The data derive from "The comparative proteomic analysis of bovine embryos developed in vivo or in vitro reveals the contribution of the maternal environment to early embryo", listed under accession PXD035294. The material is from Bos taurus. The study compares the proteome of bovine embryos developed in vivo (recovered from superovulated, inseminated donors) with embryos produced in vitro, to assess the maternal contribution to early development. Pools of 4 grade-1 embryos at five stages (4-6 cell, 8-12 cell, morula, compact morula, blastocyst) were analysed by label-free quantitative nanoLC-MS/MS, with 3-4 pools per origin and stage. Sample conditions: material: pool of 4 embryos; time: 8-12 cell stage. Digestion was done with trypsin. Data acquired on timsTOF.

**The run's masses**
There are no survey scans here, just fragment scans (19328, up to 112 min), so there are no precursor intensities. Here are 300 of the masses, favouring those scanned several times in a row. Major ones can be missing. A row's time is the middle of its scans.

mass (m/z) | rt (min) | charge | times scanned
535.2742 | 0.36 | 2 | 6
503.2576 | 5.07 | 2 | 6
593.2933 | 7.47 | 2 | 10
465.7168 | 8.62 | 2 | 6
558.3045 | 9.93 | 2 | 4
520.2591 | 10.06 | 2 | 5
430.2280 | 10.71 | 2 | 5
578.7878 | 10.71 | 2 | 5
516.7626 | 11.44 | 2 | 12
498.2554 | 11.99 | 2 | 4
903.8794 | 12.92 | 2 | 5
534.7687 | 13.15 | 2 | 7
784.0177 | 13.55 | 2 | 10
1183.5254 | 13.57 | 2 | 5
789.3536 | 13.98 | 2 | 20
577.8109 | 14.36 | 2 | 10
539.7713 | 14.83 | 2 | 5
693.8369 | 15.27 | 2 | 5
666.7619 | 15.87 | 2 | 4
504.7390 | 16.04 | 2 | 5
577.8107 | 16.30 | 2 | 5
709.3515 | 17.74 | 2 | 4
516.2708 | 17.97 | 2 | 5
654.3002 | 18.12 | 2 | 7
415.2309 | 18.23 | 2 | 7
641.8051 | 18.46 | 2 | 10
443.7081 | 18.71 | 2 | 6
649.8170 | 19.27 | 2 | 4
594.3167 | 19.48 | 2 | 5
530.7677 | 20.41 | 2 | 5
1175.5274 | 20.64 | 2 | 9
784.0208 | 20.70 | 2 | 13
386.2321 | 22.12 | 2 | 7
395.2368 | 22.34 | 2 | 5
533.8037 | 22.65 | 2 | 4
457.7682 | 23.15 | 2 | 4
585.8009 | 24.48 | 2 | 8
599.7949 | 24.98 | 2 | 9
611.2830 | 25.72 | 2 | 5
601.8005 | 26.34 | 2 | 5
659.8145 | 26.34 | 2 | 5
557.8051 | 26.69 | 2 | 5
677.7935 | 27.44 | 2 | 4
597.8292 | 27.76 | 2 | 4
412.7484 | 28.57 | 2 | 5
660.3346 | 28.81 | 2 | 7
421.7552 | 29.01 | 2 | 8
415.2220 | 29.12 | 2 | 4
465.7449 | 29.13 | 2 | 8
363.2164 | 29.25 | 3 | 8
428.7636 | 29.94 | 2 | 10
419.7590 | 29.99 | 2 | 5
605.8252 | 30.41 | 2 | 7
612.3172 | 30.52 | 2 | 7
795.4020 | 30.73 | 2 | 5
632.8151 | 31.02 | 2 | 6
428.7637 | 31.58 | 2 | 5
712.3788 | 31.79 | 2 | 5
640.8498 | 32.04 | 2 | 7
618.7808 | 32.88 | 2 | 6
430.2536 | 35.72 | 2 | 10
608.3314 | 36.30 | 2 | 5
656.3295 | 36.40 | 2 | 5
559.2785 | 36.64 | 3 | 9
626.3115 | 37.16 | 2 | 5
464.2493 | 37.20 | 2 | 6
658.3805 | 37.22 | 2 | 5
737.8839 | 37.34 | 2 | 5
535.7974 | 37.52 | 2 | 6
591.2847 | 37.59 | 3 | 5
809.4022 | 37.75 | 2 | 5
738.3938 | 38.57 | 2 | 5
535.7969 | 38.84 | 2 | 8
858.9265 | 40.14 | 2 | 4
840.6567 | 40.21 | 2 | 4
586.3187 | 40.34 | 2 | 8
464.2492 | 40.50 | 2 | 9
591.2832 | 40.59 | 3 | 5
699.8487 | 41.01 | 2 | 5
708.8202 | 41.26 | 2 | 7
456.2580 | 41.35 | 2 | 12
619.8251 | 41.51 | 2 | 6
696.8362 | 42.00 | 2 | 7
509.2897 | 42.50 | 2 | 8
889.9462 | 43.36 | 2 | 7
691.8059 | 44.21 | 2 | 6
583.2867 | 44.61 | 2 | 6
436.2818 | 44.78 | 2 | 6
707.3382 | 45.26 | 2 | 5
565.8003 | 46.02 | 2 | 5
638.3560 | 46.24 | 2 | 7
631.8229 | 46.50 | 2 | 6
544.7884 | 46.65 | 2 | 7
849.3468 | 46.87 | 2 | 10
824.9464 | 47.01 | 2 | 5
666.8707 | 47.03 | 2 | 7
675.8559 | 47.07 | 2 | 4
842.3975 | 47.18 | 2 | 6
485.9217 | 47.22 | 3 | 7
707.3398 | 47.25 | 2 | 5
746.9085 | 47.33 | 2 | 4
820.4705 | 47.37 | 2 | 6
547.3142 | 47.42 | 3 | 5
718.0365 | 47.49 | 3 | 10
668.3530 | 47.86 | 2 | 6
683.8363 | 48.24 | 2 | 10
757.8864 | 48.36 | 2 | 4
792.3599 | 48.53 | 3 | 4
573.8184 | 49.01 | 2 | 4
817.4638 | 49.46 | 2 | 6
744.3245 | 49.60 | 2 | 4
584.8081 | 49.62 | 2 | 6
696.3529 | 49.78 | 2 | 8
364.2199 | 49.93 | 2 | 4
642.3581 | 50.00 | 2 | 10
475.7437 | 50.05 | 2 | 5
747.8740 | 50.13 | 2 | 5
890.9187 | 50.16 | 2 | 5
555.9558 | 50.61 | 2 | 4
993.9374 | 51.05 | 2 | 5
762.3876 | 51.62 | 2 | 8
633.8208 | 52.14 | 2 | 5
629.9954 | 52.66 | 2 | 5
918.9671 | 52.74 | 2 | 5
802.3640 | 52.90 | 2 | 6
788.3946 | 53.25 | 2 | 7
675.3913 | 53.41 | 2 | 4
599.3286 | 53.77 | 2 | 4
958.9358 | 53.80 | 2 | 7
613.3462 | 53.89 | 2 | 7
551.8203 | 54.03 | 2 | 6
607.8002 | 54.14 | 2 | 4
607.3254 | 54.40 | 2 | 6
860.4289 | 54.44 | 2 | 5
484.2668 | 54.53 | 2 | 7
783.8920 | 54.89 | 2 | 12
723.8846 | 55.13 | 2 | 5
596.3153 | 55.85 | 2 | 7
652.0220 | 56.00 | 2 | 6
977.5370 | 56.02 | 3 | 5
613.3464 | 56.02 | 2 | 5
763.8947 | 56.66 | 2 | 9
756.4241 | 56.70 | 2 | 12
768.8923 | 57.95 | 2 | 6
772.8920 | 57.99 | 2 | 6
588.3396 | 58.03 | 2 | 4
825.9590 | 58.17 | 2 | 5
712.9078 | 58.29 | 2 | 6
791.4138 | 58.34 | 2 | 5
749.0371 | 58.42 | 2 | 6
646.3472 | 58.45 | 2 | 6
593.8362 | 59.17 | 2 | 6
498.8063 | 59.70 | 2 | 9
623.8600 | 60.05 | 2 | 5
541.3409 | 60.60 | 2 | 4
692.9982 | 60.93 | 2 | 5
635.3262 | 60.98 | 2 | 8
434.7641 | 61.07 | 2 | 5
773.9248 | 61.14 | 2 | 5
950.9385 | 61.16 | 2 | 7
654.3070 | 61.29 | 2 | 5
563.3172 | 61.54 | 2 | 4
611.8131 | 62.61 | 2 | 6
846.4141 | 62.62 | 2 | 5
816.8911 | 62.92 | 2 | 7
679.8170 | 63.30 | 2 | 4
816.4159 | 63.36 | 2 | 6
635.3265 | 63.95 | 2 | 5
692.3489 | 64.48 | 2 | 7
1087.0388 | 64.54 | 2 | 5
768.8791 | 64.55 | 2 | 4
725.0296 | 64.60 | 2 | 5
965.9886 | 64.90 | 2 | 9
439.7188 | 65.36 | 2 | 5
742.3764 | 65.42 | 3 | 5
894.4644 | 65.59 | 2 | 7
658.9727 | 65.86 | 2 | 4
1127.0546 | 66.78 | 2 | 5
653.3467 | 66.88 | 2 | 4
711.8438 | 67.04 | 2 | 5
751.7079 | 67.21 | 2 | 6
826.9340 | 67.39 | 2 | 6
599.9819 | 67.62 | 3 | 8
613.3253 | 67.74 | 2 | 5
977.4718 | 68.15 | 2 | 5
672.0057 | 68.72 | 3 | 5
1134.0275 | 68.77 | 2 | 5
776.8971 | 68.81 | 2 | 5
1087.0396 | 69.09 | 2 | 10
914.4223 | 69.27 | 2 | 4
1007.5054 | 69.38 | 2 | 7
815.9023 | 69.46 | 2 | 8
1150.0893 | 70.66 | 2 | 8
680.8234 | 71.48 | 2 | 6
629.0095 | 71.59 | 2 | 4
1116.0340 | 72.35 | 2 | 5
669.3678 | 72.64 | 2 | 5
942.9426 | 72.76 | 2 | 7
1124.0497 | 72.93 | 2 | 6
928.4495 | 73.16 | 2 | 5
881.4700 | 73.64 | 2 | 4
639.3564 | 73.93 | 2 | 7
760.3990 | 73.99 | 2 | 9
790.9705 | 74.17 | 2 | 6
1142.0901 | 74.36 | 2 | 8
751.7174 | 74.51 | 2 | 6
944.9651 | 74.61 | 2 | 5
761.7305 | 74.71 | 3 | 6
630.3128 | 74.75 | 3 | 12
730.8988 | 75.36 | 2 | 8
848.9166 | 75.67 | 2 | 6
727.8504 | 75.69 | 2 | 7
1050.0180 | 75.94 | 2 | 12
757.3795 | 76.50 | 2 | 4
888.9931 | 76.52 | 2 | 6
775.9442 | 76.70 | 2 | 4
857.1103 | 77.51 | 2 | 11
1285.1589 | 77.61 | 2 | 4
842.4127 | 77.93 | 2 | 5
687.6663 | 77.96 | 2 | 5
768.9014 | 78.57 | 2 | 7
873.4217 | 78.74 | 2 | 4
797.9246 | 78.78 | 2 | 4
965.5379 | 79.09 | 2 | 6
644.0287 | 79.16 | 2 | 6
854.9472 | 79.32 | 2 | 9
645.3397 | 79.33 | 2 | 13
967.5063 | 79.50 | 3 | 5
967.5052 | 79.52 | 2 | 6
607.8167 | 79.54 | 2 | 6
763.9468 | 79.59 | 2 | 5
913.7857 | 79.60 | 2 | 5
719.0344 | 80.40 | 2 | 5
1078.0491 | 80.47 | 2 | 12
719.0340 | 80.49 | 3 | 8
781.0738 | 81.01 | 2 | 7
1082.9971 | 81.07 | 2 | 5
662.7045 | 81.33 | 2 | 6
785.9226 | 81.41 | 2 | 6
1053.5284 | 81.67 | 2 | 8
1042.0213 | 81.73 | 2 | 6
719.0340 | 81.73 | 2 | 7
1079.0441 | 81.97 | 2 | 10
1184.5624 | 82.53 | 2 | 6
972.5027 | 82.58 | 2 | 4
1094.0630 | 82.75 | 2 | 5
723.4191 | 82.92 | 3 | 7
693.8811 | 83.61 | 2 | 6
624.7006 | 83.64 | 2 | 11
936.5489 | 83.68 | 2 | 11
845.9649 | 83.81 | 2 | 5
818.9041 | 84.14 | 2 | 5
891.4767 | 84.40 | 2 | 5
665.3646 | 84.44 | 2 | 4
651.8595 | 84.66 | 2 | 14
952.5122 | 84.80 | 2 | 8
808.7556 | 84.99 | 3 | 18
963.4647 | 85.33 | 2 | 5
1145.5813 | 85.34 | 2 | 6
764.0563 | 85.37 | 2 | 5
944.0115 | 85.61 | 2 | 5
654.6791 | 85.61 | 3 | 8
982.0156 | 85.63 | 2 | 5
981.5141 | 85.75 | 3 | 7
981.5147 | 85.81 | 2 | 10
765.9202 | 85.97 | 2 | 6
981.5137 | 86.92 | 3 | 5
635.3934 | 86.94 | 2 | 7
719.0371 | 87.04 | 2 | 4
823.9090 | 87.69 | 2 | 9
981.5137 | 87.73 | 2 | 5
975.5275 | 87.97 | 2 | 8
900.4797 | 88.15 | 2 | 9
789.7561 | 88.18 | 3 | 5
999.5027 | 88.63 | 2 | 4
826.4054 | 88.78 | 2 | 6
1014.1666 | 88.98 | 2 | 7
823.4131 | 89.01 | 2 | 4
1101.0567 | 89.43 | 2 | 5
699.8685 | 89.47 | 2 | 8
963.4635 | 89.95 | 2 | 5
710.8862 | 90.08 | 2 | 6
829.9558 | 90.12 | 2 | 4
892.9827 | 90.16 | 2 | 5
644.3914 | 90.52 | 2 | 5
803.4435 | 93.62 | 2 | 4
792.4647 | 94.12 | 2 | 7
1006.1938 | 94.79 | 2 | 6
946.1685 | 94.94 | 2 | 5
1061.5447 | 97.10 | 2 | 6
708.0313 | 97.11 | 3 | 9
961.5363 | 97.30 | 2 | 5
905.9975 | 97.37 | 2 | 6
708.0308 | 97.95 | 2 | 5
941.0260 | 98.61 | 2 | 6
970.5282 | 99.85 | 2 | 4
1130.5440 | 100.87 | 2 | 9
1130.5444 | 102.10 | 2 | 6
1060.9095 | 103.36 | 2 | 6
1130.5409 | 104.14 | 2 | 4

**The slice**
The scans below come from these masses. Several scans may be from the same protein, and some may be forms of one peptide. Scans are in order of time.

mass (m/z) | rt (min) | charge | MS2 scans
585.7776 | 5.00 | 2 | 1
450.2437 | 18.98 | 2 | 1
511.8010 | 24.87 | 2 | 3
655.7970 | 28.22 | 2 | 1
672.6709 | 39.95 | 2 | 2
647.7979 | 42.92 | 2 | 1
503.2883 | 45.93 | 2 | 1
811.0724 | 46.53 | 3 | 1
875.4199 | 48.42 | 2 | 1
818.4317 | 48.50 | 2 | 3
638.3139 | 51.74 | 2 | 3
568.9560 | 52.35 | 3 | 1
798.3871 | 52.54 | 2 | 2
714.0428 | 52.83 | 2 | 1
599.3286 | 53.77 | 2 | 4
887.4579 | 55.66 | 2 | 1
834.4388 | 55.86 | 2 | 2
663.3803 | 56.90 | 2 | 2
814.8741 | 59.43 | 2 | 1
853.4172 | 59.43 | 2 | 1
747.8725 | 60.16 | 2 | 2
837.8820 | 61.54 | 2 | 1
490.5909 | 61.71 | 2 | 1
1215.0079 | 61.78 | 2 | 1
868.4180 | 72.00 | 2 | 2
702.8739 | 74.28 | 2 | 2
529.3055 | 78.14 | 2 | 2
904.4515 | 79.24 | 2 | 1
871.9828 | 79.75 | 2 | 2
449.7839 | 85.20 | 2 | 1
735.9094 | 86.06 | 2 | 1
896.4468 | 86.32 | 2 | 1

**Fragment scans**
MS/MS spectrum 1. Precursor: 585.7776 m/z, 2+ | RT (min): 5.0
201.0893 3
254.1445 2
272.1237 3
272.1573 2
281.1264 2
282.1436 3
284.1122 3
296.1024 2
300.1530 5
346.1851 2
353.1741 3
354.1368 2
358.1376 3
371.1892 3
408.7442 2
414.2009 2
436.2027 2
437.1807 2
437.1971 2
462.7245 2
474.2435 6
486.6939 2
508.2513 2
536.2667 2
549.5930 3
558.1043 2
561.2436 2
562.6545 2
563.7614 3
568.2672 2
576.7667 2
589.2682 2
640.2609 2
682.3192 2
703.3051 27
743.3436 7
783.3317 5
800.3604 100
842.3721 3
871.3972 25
Fragment ions:
b2 201.0893
a3 272.1573
b3-H2O 282.1436
b3 300.1530
y4 346.1851
b4 371.1892
y10 2+ 436.2027
y5 474.2435
prec-H2O 2+ 576.7667
y6 589.2682
y8 703.3051
y9-NH3 783.3317
y9 800.3604
y10 871.3972
Interpretation: EAVAPGGDQGGGR
Certainty: 99%

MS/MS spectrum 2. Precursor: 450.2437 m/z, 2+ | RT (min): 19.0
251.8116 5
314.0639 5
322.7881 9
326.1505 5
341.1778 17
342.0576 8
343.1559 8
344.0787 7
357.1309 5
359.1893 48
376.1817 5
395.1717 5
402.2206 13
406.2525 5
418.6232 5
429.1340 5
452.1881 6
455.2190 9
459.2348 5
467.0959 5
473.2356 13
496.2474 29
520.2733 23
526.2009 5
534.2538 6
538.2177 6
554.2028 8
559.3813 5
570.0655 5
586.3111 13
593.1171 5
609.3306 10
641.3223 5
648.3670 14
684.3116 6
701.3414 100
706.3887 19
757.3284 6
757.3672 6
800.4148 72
Fragment ions:
y3-H2O 341.1778
int DLN 343.1559
y3 359.1893
y4-H2O 455.2190
y4 473.2356
y5 586.3111
y6-NH3 684.3116
y6 701.3414
y7 800.4148
Interpretation: VVDLNPDK
Certainty: 99%

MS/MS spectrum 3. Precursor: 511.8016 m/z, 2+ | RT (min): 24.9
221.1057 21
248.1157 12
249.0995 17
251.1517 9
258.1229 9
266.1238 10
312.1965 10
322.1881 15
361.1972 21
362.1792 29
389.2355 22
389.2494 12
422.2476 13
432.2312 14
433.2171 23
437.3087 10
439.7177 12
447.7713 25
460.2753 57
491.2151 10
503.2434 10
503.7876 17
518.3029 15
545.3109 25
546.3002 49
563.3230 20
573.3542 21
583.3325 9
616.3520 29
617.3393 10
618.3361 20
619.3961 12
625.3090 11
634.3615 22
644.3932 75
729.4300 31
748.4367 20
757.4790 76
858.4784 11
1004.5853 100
Fragment ions:
b2-H2O 248.1157
b2-NH3 249.0995
b2 266.1238
b3-H2O 361.1972
b3-NH3 362.1792
y3 389.2355
b4-H2O 432.2312
b4-NH3 433.2171
y8 2+ 447.7713
y4 460.2753
b5-H2O 545.3109
b5-NH3 546.3002
b5 563.3230
y5 573.3542
b6-H2O 616.3520
b6-NH3 617.3393
b6 634.3615
y6 644.3932
b7-H2O 729.4300
y7 757.4790
b8-H2O 858.4784
Interpretation: QHIALALEK
Certainty: 99%

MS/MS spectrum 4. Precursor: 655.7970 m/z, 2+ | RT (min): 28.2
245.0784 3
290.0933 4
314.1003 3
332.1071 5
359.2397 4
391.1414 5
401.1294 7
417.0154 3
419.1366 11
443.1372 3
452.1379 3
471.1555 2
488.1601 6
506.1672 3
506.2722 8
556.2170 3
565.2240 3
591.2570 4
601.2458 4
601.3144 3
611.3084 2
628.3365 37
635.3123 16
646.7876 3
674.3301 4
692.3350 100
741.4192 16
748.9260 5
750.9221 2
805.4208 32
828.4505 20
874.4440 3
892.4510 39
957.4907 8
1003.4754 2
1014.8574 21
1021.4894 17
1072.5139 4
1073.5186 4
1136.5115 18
Fragment ions:
b3 290.0933
int SDE 332.1071
y3 359.2397
a4 391.1414
b4-H2O 401.1294
b4 419.1366
b5-H2O 488.1601
b5 506.1672
y4 506.2722
b6-H2O 601.2458
y6-CH4SO 628.3365
y5 635.3123
prec-H2O 2+ 646.7876
y6-H2O 674.3301
y6 692.3350
y7-CH4SO 741.4192
y7 805.4208
y8-CH4SO 828.4505
y8-H2O 874.4440
y8 892.4510
y9-CH4SO 957.4907
y9-H2O 1003.4754
y9 1021.4894
y10-CH4SO 1072.5139
y10-CH4SO 13C 1073.5186
y10 1136.5115
Interpretation: SSDESLGEM(ox)ALR
Certainty: 99%

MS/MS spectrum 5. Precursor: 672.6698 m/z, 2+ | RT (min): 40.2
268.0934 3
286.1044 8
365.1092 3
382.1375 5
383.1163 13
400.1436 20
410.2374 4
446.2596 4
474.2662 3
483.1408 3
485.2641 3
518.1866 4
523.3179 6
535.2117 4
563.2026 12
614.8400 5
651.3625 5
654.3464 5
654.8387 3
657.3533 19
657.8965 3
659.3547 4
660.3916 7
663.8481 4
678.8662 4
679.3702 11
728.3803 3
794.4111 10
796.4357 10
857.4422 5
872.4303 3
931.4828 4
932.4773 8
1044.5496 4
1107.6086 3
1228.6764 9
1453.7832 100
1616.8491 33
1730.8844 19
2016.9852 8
Fragment ions: none made
Interpretation: no confident match

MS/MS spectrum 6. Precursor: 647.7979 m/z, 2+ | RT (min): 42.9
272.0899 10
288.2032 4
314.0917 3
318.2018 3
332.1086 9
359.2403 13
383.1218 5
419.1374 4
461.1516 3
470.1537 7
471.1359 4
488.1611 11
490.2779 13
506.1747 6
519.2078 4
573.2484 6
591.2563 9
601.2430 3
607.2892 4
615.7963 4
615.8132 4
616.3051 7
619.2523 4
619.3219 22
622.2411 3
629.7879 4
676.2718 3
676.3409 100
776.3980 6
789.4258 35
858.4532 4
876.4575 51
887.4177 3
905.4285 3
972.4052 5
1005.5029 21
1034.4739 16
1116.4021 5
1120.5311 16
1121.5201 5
Compared with scan 4, the neutral mass is about 16.00 Da lighter. Recurring here: that scan's b4, b5 and y3. Moved by the same mass: scan 4's y4 to 490.2779, y5 to 619.3219, y6 to 676.3409, y7 to 789.4258, y8 to 876.4575.
Fragment ions:
b3-H2O 272.0899
y2 288.2032
int SDE 332.1086
y3 359.2403
b4 419.1374
b5-H2O 488.1611
y4 490.2779
b5 506.1747
a6 591.2563
b6-H2O 601.2430
b6 619.2523
y5 619.3219
b7 676.2718
y6 676.3409
y7 789.4258
y8-H2O 858.4532
y8 876.4575
y9 1005.5029
y10 1120.5311
Interpretation: SSDESLGEMALR
Certainty: 99%

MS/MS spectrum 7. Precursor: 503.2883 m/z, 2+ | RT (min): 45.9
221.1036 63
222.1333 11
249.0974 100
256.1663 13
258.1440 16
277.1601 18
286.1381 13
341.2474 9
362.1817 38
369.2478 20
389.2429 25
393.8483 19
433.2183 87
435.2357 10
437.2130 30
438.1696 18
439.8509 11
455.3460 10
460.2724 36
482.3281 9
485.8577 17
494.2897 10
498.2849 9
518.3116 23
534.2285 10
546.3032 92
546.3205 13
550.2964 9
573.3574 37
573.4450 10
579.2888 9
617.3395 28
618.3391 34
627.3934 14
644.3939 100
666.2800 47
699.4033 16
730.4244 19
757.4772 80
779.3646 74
Relative to scan 3, the neutral mass is about 17.03 Da lighter. Shared peaks include that scan's y3, y4, y5, y6 and y7. Shifted by that mass: scan 3's b2 to 249.0974, b5 to 546.3032, b6 to 617.3395.
Fragment ions:
a2 221.1036
b2 249.0974
int ALA 256.1663
y2-H2O 258.1440
b3 362.1817
int IALA 369.2478
y3 389.2429
b4 433.2183
y4 460.2724
prec-H2O 2+ 494.2897
b5 546.3032
y5 573.3574
b6 617.3395
y6 644.3939
b7 730.4244
y7 757.4772
Interpretation: (pyro)-QHIALALEK
Certainty: 99%

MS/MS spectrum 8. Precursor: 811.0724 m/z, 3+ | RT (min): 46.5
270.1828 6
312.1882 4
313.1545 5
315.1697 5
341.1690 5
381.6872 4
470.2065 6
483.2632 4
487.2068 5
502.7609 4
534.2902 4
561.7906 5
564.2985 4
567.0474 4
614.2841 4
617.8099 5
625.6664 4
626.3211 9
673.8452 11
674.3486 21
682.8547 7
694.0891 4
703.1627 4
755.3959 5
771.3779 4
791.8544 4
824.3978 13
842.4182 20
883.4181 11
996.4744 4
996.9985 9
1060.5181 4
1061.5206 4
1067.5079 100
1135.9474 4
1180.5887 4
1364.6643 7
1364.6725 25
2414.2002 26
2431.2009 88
Fragment ions:
b3 312.1882
y13-H2O 2+ 673.8452
y13 2+ 682.8547
b7 755.3959
b8-H2O 824.3978
b8 842.4182
y8 883.4181
y19 2+ 996.4744
y20 2+ 1060.5181
y10 1067.5079
y11 1180.5887
y13 1364.6725
prec 2431.2009
Interpretation: TPIQVESSPQPSLPSGEQVEGHK
Certainty: 90%

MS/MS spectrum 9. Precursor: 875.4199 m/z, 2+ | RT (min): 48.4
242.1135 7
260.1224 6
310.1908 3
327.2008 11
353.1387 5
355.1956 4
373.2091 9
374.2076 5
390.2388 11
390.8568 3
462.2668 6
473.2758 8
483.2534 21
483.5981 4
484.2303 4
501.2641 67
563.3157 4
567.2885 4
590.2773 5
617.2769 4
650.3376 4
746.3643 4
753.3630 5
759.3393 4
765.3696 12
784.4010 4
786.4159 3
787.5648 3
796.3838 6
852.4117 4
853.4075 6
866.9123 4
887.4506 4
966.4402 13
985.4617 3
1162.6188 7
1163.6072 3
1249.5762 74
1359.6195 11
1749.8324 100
Fragment ions:
b3-H2O 242.1135
b3 260.1224
b4-H2O 355.1956
b4 373.2091
y4 462.2668
b5-H2O 483.2534
b5-NH3 484.2303
b5 501.2641
y5 563.3157
y6 650.3376
y7 765.3696
b7 784.4010
y14 2+ 796.3838
y8 852.4117
prec-NH3 2+ 866.9123
y9 966.4402
b9 985.4617
y11 1249.5762
y12-H2O 1359.6195
prec 1749.8324
Interpretation: TGTLQPWNSDSTLSSR
Certainty: 99%

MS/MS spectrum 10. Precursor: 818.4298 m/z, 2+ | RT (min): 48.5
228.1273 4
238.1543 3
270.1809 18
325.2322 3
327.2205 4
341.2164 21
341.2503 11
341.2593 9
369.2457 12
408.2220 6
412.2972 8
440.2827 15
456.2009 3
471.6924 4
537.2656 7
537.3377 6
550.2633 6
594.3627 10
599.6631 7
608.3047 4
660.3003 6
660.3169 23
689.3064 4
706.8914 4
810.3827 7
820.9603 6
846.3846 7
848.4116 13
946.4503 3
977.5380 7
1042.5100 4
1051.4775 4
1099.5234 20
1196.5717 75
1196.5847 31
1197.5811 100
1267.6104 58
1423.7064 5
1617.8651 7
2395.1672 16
Fragment ions:
b3 270.1809
b4 369.2457
int PGPVG 408.2220
b5 440.2827
int PGPVGE 537.2656
b6 537.3377
y11 2+ 550.2633
b7 594.3627
y6 660.3169
y8 846.3846
y10 1042.5100
y11 1099.5234
y12 1196.5847
y13 1267.6104
y15 1423.7064
Interpretation: LVGVAPGPVGEPVDSDK
Certainty: 99%

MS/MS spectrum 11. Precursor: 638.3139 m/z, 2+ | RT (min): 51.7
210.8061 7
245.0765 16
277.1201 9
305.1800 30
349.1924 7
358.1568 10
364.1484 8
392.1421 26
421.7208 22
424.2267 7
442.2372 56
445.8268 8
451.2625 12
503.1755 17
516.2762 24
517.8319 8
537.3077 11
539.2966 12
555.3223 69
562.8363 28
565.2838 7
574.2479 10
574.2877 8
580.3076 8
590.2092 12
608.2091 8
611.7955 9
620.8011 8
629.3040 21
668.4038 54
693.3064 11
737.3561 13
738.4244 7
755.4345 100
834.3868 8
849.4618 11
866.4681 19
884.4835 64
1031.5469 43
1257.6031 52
Fragment ions:
b2 245.0765
y3 305.1800
a3 364.1484
b3 392.1421
y4-H2O 424.2267
y4 442.2372
int SLLH 451.2625
b4-H2O 503.1755
y9 2+ 516.2762
y5-H2O 537.3077
y5 555.3223
y10-NH3 2+ 565.2838
b5-H2O 590.2092
b5 608.2091
prec-H2O 2+ 629.3040
y6 668.4038
y7 755.4345
b7 834.3868
y8-H2O 866.4681
y8 884.4835
y9 1031.5469
Interpretation: EDFESLLHSAK
Certainty: 99%

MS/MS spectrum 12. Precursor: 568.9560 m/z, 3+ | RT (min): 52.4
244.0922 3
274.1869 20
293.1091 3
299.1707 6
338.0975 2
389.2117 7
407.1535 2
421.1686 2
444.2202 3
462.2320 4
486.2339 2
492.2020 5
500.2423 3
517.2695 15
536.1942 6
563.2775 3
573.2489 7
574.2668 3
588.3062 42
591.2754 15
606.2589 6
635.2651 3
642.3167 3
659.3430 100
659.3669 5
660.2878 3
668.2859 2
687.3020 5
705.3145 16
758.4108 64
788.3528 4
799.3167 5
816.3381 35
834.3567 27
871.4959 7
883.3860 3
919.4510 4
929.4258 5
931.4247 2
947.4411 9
Fragment ions:
int EN 244.0922
y2 274.1869
int YE 293.1091
b3 299.1707
y3 389.2117
int YEN 407.1535
b4-H2O 444.2202
b4 462.2320
y4-NH3 500.2423
y4 517.2695
int YENE 536.1942
prec-NH3 3+ 563.2775
y5 588.3062
b5 591.2754
y6-NH3 642.3167
y6 659.3430
b6-H2O 687.3020
b6 705.3145
y7 758.4108
b7 834.3567
y8 871.4959
a8 919.4510
b8-H2O 929.4258
b8 947.4411
Interpretation: QAVYENELVAAQDVR
Certainty: 75%

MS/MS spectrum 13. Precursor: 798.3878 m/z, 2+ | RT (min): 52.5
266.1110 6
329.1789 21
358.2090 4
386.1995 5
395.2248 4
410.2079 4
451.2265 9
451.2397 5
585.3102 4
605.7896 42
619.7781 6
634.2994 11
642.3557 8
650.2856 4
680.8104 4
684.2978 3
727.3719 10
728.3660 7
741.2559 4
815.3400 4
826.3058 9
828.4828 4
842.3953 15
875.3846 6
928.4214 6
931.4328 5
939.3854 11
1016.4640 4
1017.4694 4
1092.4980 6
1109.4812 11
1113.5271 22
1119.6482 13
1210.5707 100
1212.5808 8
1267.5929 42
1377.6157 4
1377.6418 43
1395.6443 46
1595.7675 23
Fragment ions:
b3 329.1789
a4 358.2090
b4 386.1995
y3 451.2265
y10 2+ 605.7896
y11 2+ 634.2994
y5 727.3719
y6 842.3953
y8 1016.4640
y8 13C 1017.4694
y9 1113.5271
y10 1210.5707
y11 1267.5929
y12-H2O 1377.6418
y12 1395.6443
prec 1595.7675
Interpretation: TVQGPPSSDYIFER
Certainty: 99%

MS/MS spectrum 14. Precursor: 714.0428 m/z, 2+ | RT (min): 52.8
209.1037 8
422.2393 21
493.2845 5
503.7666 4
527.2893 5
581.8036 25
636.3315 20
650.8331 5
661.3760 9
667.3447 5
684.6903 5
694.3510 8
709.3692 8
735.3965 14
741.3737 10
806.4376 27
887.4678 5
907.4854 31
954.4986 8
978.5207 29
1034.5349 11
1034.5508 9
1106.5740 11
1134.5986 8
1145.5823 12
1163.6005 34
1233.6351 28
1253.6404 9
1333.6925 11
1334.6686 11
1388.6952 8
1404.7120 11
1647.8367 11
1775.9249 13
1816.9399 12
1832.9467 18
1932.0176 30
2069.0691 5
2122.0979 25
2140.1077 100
Fragment ions: none made
Interpretation: unidentified

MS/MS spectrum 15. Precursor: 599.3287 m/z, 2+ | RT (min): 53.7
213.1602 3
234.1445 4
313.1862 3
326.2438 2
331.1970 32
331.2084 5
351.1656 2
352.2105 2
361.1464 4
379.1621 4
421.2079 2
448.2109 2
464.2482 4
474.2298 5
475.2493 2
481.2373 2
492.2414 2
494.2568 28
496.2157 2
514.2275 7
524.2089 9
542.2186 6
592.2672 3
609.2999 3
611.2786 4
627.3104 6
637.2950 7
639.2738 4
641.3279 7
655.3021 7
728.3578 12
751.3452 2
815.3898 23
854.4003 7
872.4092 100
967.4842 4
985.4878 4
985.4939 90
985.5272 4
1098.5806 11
Fragment ions:
b2 213.1602
y2 234.1445
y3-H2O 313.1862
b3 326.2438
y3 331.1970
int GSSF 379.1621
y4 494.2568
y5 641.3279
y6 728.3578
y7 815.3898
y8-H2O 854.4003
y8 872.4092
y9-H2O 967.4842
y9 985.4939
y10 1098.5806
Interpretation: VLIGSSFYPSK
Certainty: 99%

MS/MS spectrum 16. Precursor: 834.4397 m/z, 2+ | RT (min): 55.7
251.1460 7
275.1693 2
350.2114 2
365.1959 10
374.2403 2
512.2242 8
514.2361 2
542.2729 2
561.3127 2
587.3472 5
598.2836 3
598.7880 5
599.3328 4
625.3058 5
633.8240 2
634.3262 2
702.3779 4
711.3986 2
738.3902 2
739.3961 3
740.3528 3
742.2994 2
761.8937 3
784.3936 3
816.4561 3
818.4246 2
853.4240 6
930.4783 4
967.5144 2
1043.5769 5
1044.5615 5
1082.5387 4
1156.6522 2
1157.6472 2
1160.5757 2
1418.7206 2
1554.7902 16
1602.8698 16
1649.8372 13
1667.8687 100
Fragment ions:
b2 251.1460
y2 275.1693
b3 365.1959
y3 374.2403
b4 512.2242
b5-CH4SO 561.3127
y5 587.3472
b10 2+ 598.2836
b5 625.3058
y6 702.3779
b6 738.3902
b7 853.4240
y8 930.4783
y9 1043.5769
y10 1156.6522
y10 13C 1157.6472
y13 1554.7902
prec 1667.8687
Interpretation: LHNM(ox)IIDLDNVVQK
Certainty: 99%

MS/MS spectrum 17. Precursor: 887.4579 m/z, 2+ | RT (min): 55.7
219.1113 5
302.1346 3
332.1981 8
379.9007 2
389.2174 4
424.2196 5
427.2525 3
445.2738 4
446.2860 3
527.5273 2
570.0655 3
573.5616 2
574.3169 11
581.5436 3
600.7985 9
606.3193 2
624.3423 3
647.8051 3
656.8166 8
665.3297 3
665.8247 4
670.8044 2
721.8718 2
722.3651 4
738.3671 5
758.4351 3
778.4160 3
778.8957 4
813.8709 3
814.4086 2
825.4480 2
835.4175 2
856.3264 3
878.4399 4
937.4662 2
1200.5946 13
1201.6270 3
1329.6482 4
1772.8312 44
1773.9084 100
Fragment ions:
b2 219.1113
b3 332.1981
y4 424.2196
b4 445.2738
b5 574.3169
y11 2+ 600.7985
y6-H2O 606.3193
y6 624.3423
y12-NH3 2+ 656.8166
y12 2+ 665.3297
y13 2+ 721.8718
y7 738.3671
y14 2+ 778.4160
b15 2+ 814.4086
prec-H2O 2+ 878.4399
b8 937.4662
y11 1200.5946
y12 1329.6482
prec 1773.9084
Interpretation: AFLIEPEHVNTVGYGK
Certainty: 99%

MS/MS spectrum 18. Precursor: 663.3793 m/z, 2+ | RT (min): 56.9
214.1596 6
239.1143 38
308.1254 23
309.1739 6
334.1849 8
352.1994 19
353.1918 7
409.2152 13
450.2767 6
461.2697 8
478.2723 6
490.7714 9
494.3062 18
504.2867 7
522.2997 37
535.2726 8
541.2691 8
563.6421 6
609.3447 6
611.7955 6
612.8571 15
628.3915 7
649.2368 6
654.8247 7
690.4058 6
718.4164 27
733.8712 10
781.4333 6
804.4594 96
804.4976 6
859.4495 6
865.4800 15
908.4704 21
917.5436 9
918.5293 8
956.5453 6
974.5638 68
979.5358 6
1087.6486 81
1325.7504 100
Fragment ions:
b2 239.1143
b3-H2O 334.1849
b3 352.1994
b4 409.2152
y8-H2O 2+ 450.2767
y4 461.2697
a5 494.3062
b5-H2O 504.2867
b5 522.2997
y11 2+ 612.8571
b7 718.4164
y7 804.4594
b8 865.4800
y8 917.5436
y9-H2O 956.5453
y9 974.5638
b9 979.5358
y10 1087.6486
prec 1325.7504
Interpretation: THLGLPVFNTVK
Certainty: 99%

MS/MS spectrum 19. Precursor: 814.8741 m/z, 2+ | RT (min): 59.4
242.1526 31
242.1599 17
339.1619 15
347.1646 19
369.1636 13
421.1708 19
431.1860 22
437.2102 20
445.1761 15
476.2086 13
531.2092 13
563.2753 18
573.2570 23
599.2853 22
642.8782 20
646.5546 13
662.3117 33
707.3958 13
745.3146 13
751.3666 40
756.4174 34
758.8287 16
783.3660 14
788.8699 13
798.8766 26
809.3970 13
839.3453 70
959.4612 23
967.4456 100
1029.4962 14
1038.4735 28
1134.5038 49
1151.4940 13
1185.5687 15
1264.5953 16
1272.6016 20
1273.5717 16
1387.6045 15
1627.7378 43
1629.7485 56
Fragment ions:
b2 242.1526
b3-H2O 339.1619
int DSFA 421.1708
y3 437.2102
b5-H2O 573.2570
b6 662.3117
y6 751.3666
y8 967.4456
y9 1038.4735
y10 1185.5687
y11 1272.6016
y12 1387.6045
Interpretation: LQDSFASESNLDFR
Certainty: 99%

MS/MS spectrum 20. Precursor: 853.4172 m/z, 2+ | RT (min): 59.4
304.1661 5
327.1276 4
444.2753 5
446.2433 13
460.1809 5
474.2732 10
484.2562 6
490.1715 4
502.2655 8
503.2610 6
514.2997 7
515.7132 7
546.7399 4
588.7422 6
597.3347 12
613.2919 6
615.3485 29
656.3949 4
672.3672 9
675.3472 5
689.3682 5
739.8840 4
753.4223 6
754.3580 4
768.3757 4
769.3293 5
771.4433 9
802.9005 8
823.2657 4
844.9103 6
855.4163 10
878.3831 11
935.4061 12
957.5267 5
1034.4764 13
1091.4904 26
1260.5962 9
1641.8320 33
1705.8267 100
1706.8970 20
Fragment ions:
int VGF 304.1661
y4 446.2433
a5 474.2732
b5-H2O 484.2562
b5 502.2655
int PVGFI 514.2997
b6-H2O 597.3347
b6 615.3485
b7 672.3672
b8-H2O 753.4223
b8 771.4433
y16 2+ 802.9005
prec-NH3 2+ 844.9103
y8 878.3831
y9 935.4061
y10 1034.4764
y11 1091.4904
b13 1260.5962
prec 1705.8267
Interpretation: TPVGFIGVGNM(ox)GNPMAK
Certainty: 90%

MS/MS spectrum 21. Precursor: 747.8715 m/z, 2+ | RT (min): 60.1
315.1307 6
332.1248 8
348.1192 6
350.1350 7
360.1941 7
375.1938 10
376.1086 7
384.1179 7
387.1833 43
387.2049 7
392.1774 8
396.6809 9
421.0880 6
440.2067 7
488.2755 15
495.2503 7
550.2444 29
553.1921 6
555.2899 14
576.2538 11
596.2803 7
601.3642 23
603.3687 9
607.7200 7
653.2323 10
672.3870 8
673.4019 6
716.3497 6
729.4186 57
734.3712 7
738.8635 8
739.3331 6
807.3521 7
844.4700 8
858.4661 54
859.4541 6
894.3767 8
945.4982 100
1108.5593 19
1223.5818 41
Fragment ions:
y3 375.1938
b4 387.1833
int IDY 392.1774
y4 488.2755
b5 550.2444
y5 601.3642
y6 672.3870
y7 729.4186
prec-H2O 2+ 738.8635
y8 858.4661
b9 894.3767
y9 945.4982
y10 1108.5593
y11 1223.5818
Interpretation: SAIDYSEGALLEAR
Certainty: 99%

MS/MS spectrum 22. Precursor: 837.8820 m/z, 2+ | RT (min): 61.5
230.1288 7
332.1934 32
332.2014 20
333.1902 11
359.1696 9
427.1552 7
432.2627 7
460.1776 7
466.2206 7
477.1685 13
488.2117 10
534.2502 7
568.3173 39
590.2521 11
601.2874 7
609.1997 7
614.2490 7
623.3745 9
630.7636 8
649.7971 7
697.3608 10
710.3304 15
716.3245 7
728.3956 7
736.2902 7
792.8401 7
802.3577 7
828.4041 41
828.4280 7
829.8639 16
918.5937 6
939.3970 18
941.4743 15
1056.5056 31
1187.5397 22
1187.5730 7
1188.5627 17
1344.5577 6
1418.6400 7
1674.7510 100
Fragment ions:
a2 230.1288
y3 332.1934
b3 359.1696
b4 488.2117
y5 568.3173
y11-H2O 2+ 649.7971
y6 697.3608
y13 2+ 802.3577
y7 828.4041
y8 941.4743
y9 1056.5056
y10 1187.5397
prec 1674.7510
Interpretation: AWTEMDIMEHVGQK
Certainty: 99%

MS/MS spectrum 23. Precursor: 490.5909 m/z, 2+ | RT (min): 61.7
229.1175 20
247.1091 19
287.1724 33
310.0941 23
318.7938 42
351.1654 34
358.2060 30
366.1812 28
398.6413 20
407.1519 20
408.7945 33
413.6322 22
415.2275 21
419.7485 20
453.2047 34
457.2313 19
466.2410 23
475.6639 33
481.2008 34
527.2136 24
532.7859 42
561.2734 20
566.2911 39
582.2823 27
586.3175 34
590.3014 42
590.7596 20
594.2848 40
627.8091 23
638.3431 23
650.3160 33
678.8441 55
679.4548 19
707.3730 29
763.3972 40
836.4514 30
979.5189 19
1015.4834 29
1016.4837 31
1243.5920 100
Fragment ions: none made
Interpretation: no confident match

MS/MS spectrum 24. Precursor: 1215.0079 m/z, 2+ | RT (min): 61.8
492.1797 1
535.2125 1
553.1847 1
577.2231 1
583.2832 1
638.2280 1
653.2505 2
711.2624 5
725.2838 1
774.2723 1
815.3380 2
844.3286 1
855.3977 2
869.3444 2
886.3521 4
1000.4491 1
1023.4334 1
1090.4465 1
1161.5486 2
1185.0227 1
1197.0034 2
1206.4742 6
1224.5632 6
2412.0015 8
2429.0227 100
Fragment ions:
y4 583.2832
b5-H2O 653.2505
b6-NH3 711.2624
y7 855.3977
b8 886.3521
b10 1090.4465
y12 1224.5632
prec 2429.0227
Interpretation: QYDTYGSAGFDPGAGSSGQSYWK
Certainty: 60%

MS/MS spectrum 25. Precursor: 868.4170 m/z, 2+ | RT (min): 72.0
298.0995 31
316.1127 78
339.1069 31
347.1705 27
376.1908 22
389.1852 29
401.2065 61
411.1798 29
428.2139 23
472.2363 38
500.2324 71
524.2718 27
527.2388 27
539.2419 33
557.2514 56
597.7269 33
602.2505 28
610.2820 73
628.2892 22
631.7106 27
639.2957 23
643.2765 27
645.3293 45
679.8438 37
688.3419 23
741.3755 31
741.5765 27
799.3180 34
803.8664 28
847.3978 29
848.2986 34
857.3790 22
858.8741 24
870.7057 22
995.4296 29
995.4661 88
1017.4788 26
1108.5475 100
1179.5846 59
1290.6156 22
Fragment ions:
b3-H2O 298.0995
b3 316.1127
int ADIQ 428.2139
y4 524.2718
b5-H2O 539.2419
b5 557.2514
b6-H2O 610.2820
b6 628.2892
b7 741.3755
y8 995.4661
y9 1108.5475
y10 1179.5846
y11-NH3 1290.6156
Interpretation: EADIQAIENEVEFTK
Certainty: 90%

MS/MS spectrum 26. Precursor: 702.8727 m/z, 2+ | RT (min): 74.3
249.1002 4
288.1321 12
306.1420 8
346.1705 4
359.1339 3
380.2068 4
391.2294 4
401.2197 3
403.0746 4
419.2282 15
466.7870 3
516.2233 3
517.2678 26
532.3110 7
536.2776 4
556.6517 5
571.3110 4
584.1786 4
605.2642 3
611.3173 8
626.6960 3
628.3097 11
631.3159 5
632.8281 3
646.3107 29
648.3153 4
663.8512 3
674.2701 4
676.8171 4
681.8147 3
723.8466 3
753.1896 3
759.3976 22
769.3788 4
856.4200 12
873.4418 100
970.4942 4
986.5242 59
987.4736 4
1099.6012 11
Fragment ions:
b3-H2O 288.1321
b3 306.1420
y7 2+ 380.2068
a4 391.2294
b4-H2O 401.2197
b4 419.2282
y5 517.2678
b5 532.3110
y6-H2O 628.3097
y6 646.3107
y7 759.3976
y8-NH3 856.4200
y8 873.4418
y9 986.5242
y10 1099.6012
Interpretation: GTFLINLEGGDIR
Certainty: 99%

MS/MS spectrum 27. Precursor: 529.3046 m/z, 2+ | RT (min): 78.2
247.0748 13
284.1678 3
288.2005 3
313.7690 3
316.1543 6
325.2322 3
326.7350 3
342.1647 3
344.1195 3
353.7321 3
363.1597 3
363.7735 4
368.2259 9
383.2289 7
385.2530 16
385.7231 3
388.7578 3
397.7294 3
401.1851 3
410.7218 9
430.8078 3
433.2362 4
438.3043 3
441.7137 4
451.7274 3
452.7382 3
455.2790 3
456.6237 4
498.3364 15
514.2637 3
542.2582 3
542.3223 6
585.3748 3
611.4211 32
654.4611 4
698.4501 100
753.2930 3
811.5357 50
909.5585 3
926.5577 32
Fragment ions:
b2 247.0748
y2 288.2005
y3-NH3 368.2259
y3 385.2530
y4 498.3364
b5-H2O 542.2582
y5 611.4211
y6 698.4501
y7 811.5357
y8 926.5577
Interpretation: MDLSLLPLR
Certainty: 99%

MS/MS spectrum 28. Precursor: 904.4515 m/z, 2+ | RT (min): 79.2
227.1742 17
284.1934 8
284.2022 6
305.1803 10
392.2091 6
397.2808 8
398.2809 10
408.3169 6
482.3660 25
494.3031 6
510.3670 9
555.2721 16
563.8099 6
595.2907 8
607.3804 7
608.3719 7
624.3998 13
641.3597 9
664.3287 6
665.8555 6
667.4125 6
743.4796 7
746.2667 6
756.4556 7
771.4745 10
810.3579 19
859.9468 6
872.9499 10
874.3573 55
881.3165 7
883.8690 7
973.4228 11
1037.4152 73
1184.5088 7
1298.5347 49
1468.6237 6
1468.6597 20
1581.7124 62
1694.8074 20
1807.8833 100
Fragment ions:
b2 227.1742
int LLG 284.1934
y3 305.1803
y4 392.2091
b4 397.2808
a5 482.3660
b5 510.3670
y5 555.2721
b6-NH3 607.3804
b6 624.3998
a7 743.4796
b7 771.4745
y8-CH4SO 810.3579
y8 874.3573
y9-CH4SO 973.4228
y9 1037.4152
y10 1184.5088
y11 1298.5347
y13 1468.6237
y14 1581.7124
y15 1694.8074
prec 1807.8833
Interpretation: ILLGLNFYGM(ox)DYSASK
Certainty: 99%

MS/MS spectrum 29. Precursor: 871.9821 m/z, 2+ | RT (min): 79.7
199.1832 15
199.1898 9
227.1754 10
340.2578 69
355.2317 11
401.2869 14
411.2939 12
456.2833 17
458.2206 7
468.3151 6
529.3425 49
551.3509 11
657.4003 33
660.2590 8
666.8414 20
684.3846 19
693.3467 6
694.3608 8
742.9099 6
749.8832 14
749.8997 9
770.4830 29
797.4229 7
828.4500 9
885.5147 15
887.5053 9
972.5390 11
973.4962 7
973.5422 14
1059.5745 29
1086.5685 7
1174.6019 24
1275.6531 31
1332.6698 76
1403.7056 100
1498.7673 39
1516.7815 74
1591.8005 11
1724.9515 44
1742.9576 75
Fragment ions:
a2 199.1832
b2 227.1754
b3 340.2578
int QIL 355.2317
y3 401.2869
b4 411.2939
b5 468.3151
y4 529.3425
b6-H2O 551.3509
y5 657.4003
y12 2+ 666.8414
b7 684.3846
y13-H2O 2+ 693.3467
y14-H2O 2+ 749.8997
y6 770.4830
y7 885.5147
y8 972.5390
b10 973.4962
y9 1059.5745
b11 1086.5685
y10 1174.6019
y11 1275.6531
y12 1332.6698
y13 1403.7056
y14-H2O 1498.7673
y14 1516.7815
prec 1742.9576
Interpretation: LLIAGTDSSDLQQILR
Certainty: 99%

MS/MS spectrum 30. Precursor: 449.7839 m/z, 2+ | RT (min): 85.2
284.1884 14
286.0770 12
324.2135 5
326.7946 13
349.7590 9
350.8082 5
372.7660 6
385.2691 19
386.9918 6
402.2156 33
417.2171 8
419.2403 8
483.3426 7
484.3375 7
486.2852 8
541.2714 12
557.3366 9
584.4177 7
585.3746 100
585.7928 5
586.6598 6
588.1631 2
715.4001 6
Fragment ions: none made
Interpretation: unidentified

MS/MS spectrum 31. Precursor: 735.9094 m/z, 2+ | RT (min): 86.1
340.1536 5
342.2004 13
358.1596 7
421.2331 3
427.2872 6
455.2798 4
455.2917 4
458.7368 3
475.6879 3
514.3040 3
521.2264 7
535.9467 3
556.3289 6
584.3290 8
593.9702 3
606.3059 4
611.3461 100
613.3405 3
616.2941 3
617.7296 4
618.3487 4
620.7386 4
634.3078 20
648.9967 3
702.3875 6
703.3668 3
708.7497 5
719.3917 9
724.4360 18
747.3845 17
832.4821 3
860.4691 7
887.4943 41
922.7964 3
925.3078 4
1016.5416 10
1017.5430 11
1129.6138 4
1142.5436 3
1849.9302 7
Fragment ions:
b3 342.2004
int DLE 358.1596
a4 427.2872
b4 455.2917
y4 514.3040
a5 556.3289
b5 584.3290
y5 611.3461
a6 719.3917
y6 724.4360
b6 747.3845
a7 832.4821
b7 860.4691
y7 887.4943
y8 1016.5416
y8 13C 1017.5430
y9 1129.6138
Interpretation: LLDLEYLPPELR
Certainty: 99%

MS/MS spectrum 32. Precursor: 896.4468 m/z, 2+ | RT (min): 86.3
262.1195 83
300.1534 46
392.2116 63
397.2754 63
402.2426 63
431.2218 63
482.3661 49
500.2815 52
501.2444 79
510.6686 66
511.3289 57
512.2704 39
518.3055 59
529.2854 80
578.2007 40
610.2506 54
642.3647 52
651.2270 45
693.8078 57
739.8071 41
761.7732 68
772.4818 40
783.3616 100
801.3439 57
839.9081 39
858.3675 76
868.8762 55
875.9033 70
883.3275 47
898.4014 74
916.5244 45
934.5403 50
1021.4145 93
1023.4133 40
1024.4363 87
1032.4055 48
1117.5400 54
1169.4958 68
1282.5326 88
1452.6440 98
Against scan 28, this peptide measures about 16.01 Da lighter. The peaks in common include scan 28's b4 and y4. Moved by the same mass: scan 28's y8 to 858.3675, y9 to 1021.4145, y11 to 1282.5326, y13 to 1452.6440.
Fragment ions:
y4 392.2116
b4 397.2754
y14 2+ 783.3616
y7 801.3439
y15 2+ 839.9081
y8 858.3675
b8-H2O 916.5244
b8 934.5403
y9 1021.4145
y11 1282.5326
y13 1452.6440
Interpretation: ILLGLNFYGMDYSASK
Certainty: 99%

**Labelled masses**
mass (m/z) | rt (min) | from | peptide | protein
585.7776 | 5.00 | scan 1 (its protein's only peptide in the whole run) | EAVAPGGDQGGGR | STBD1 (rests on one peptide)
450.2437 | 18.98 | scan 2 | VVDLNPDK | SQOR
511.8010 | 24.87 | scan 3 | QHIALALEK | IMMT
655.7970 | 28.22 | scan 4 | SSDESLGEM(ox)ALR | CCNI2
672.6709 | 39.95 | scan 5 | unlabelled | -
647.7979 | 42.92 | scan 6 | SSDESLGEMALR | CCNI2
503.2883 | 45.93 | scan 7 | (pyro)-QHIALALEK | IMMT
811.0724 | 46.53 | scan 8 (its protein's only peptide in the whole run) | TPIQVESSPQPSLPSGEQVEGHK | CDCA3 (rests on one peptide)
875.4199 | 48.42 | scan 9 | TGTLQPWNSDSTLSSR | RACGAP1
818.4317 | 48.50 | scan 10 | LVGVAPGPVGEPVDSDK | CARS2
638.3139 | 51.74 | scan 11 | EDFESLLHSAK | SLC3A2
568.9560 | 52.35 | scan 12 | QAVYENELVAAQDVR (uncertain) | -
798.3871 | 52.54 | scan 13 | TVQGPPSSDYIFER | OAT
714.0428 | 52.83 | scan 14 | unlabelled | -
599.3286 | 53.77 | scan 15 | VLIGSSFYPSK | PADI6
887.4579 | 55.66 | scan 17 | AFLIEPEHVNTVGYGK | VCPIP1
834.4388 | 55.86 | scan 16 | LHNM(ox)IIDLDNVVQK | IMMT
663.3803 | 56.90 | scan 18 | THLGLPVFNTVK | SUCLG1
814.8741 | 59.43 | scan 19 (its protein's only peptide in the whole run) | LQDSFASESNLDFR | NUP205 (rests on one peptide)
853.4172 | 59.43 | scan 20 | TPVGFIGVGNM(ox)GNPMAK | HIBADH
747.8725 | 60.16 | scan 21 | SAIDYSEGALLEAR | CARS2
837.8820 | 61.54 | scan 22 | AWTEMDIMEHVGQK | BMP15
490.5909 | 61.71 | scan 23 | unlabelled | -
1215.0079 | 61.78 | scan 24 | QYDTYGSAGFDPGAGSSGQSYWK (uncertain) | DNAJA3, if the peptide is right
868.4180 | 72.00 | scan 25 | EADIQAIENEVEFTK | SLK
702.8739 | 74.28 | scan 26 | GTFLINLEGGDIR | IARS2
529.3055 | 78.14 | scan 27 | MDLSLLPLR | STRA6
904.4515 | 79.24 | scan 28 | ILLGLNFYGM(ox)DYSASK | CHID1
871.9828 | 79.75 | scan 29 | LLIAGTDSSDLQQILR | SLC3A2
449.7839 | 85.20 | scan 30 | unlabelled | -
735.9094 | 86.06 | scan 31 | LLDLEYLPPELR | POLM
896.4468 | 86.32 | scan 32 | ILLGLNFYGMDYSASK | CHID1

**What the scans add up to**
- Scans 3, 7 and 16: 2 peptides of MICOS complex subunit MIC60 (IMMT, F1MXX0). These scans cover residues 320-333 and 412-420 of its 749 residues.
- Scans 10 and 21: 2 peptides of Cysteine--tRNA ligase, mitochondrial (CARS2, Q2KIF8). These scans cover residues 199-215 and 343-356 of its 555 residues.
- Scans 11 and 29: 2 peptides of SLC3A2 protein (SLC3A2, Q08DL0). These scans cover residues 229-239 and 317-332 of its 572 residues.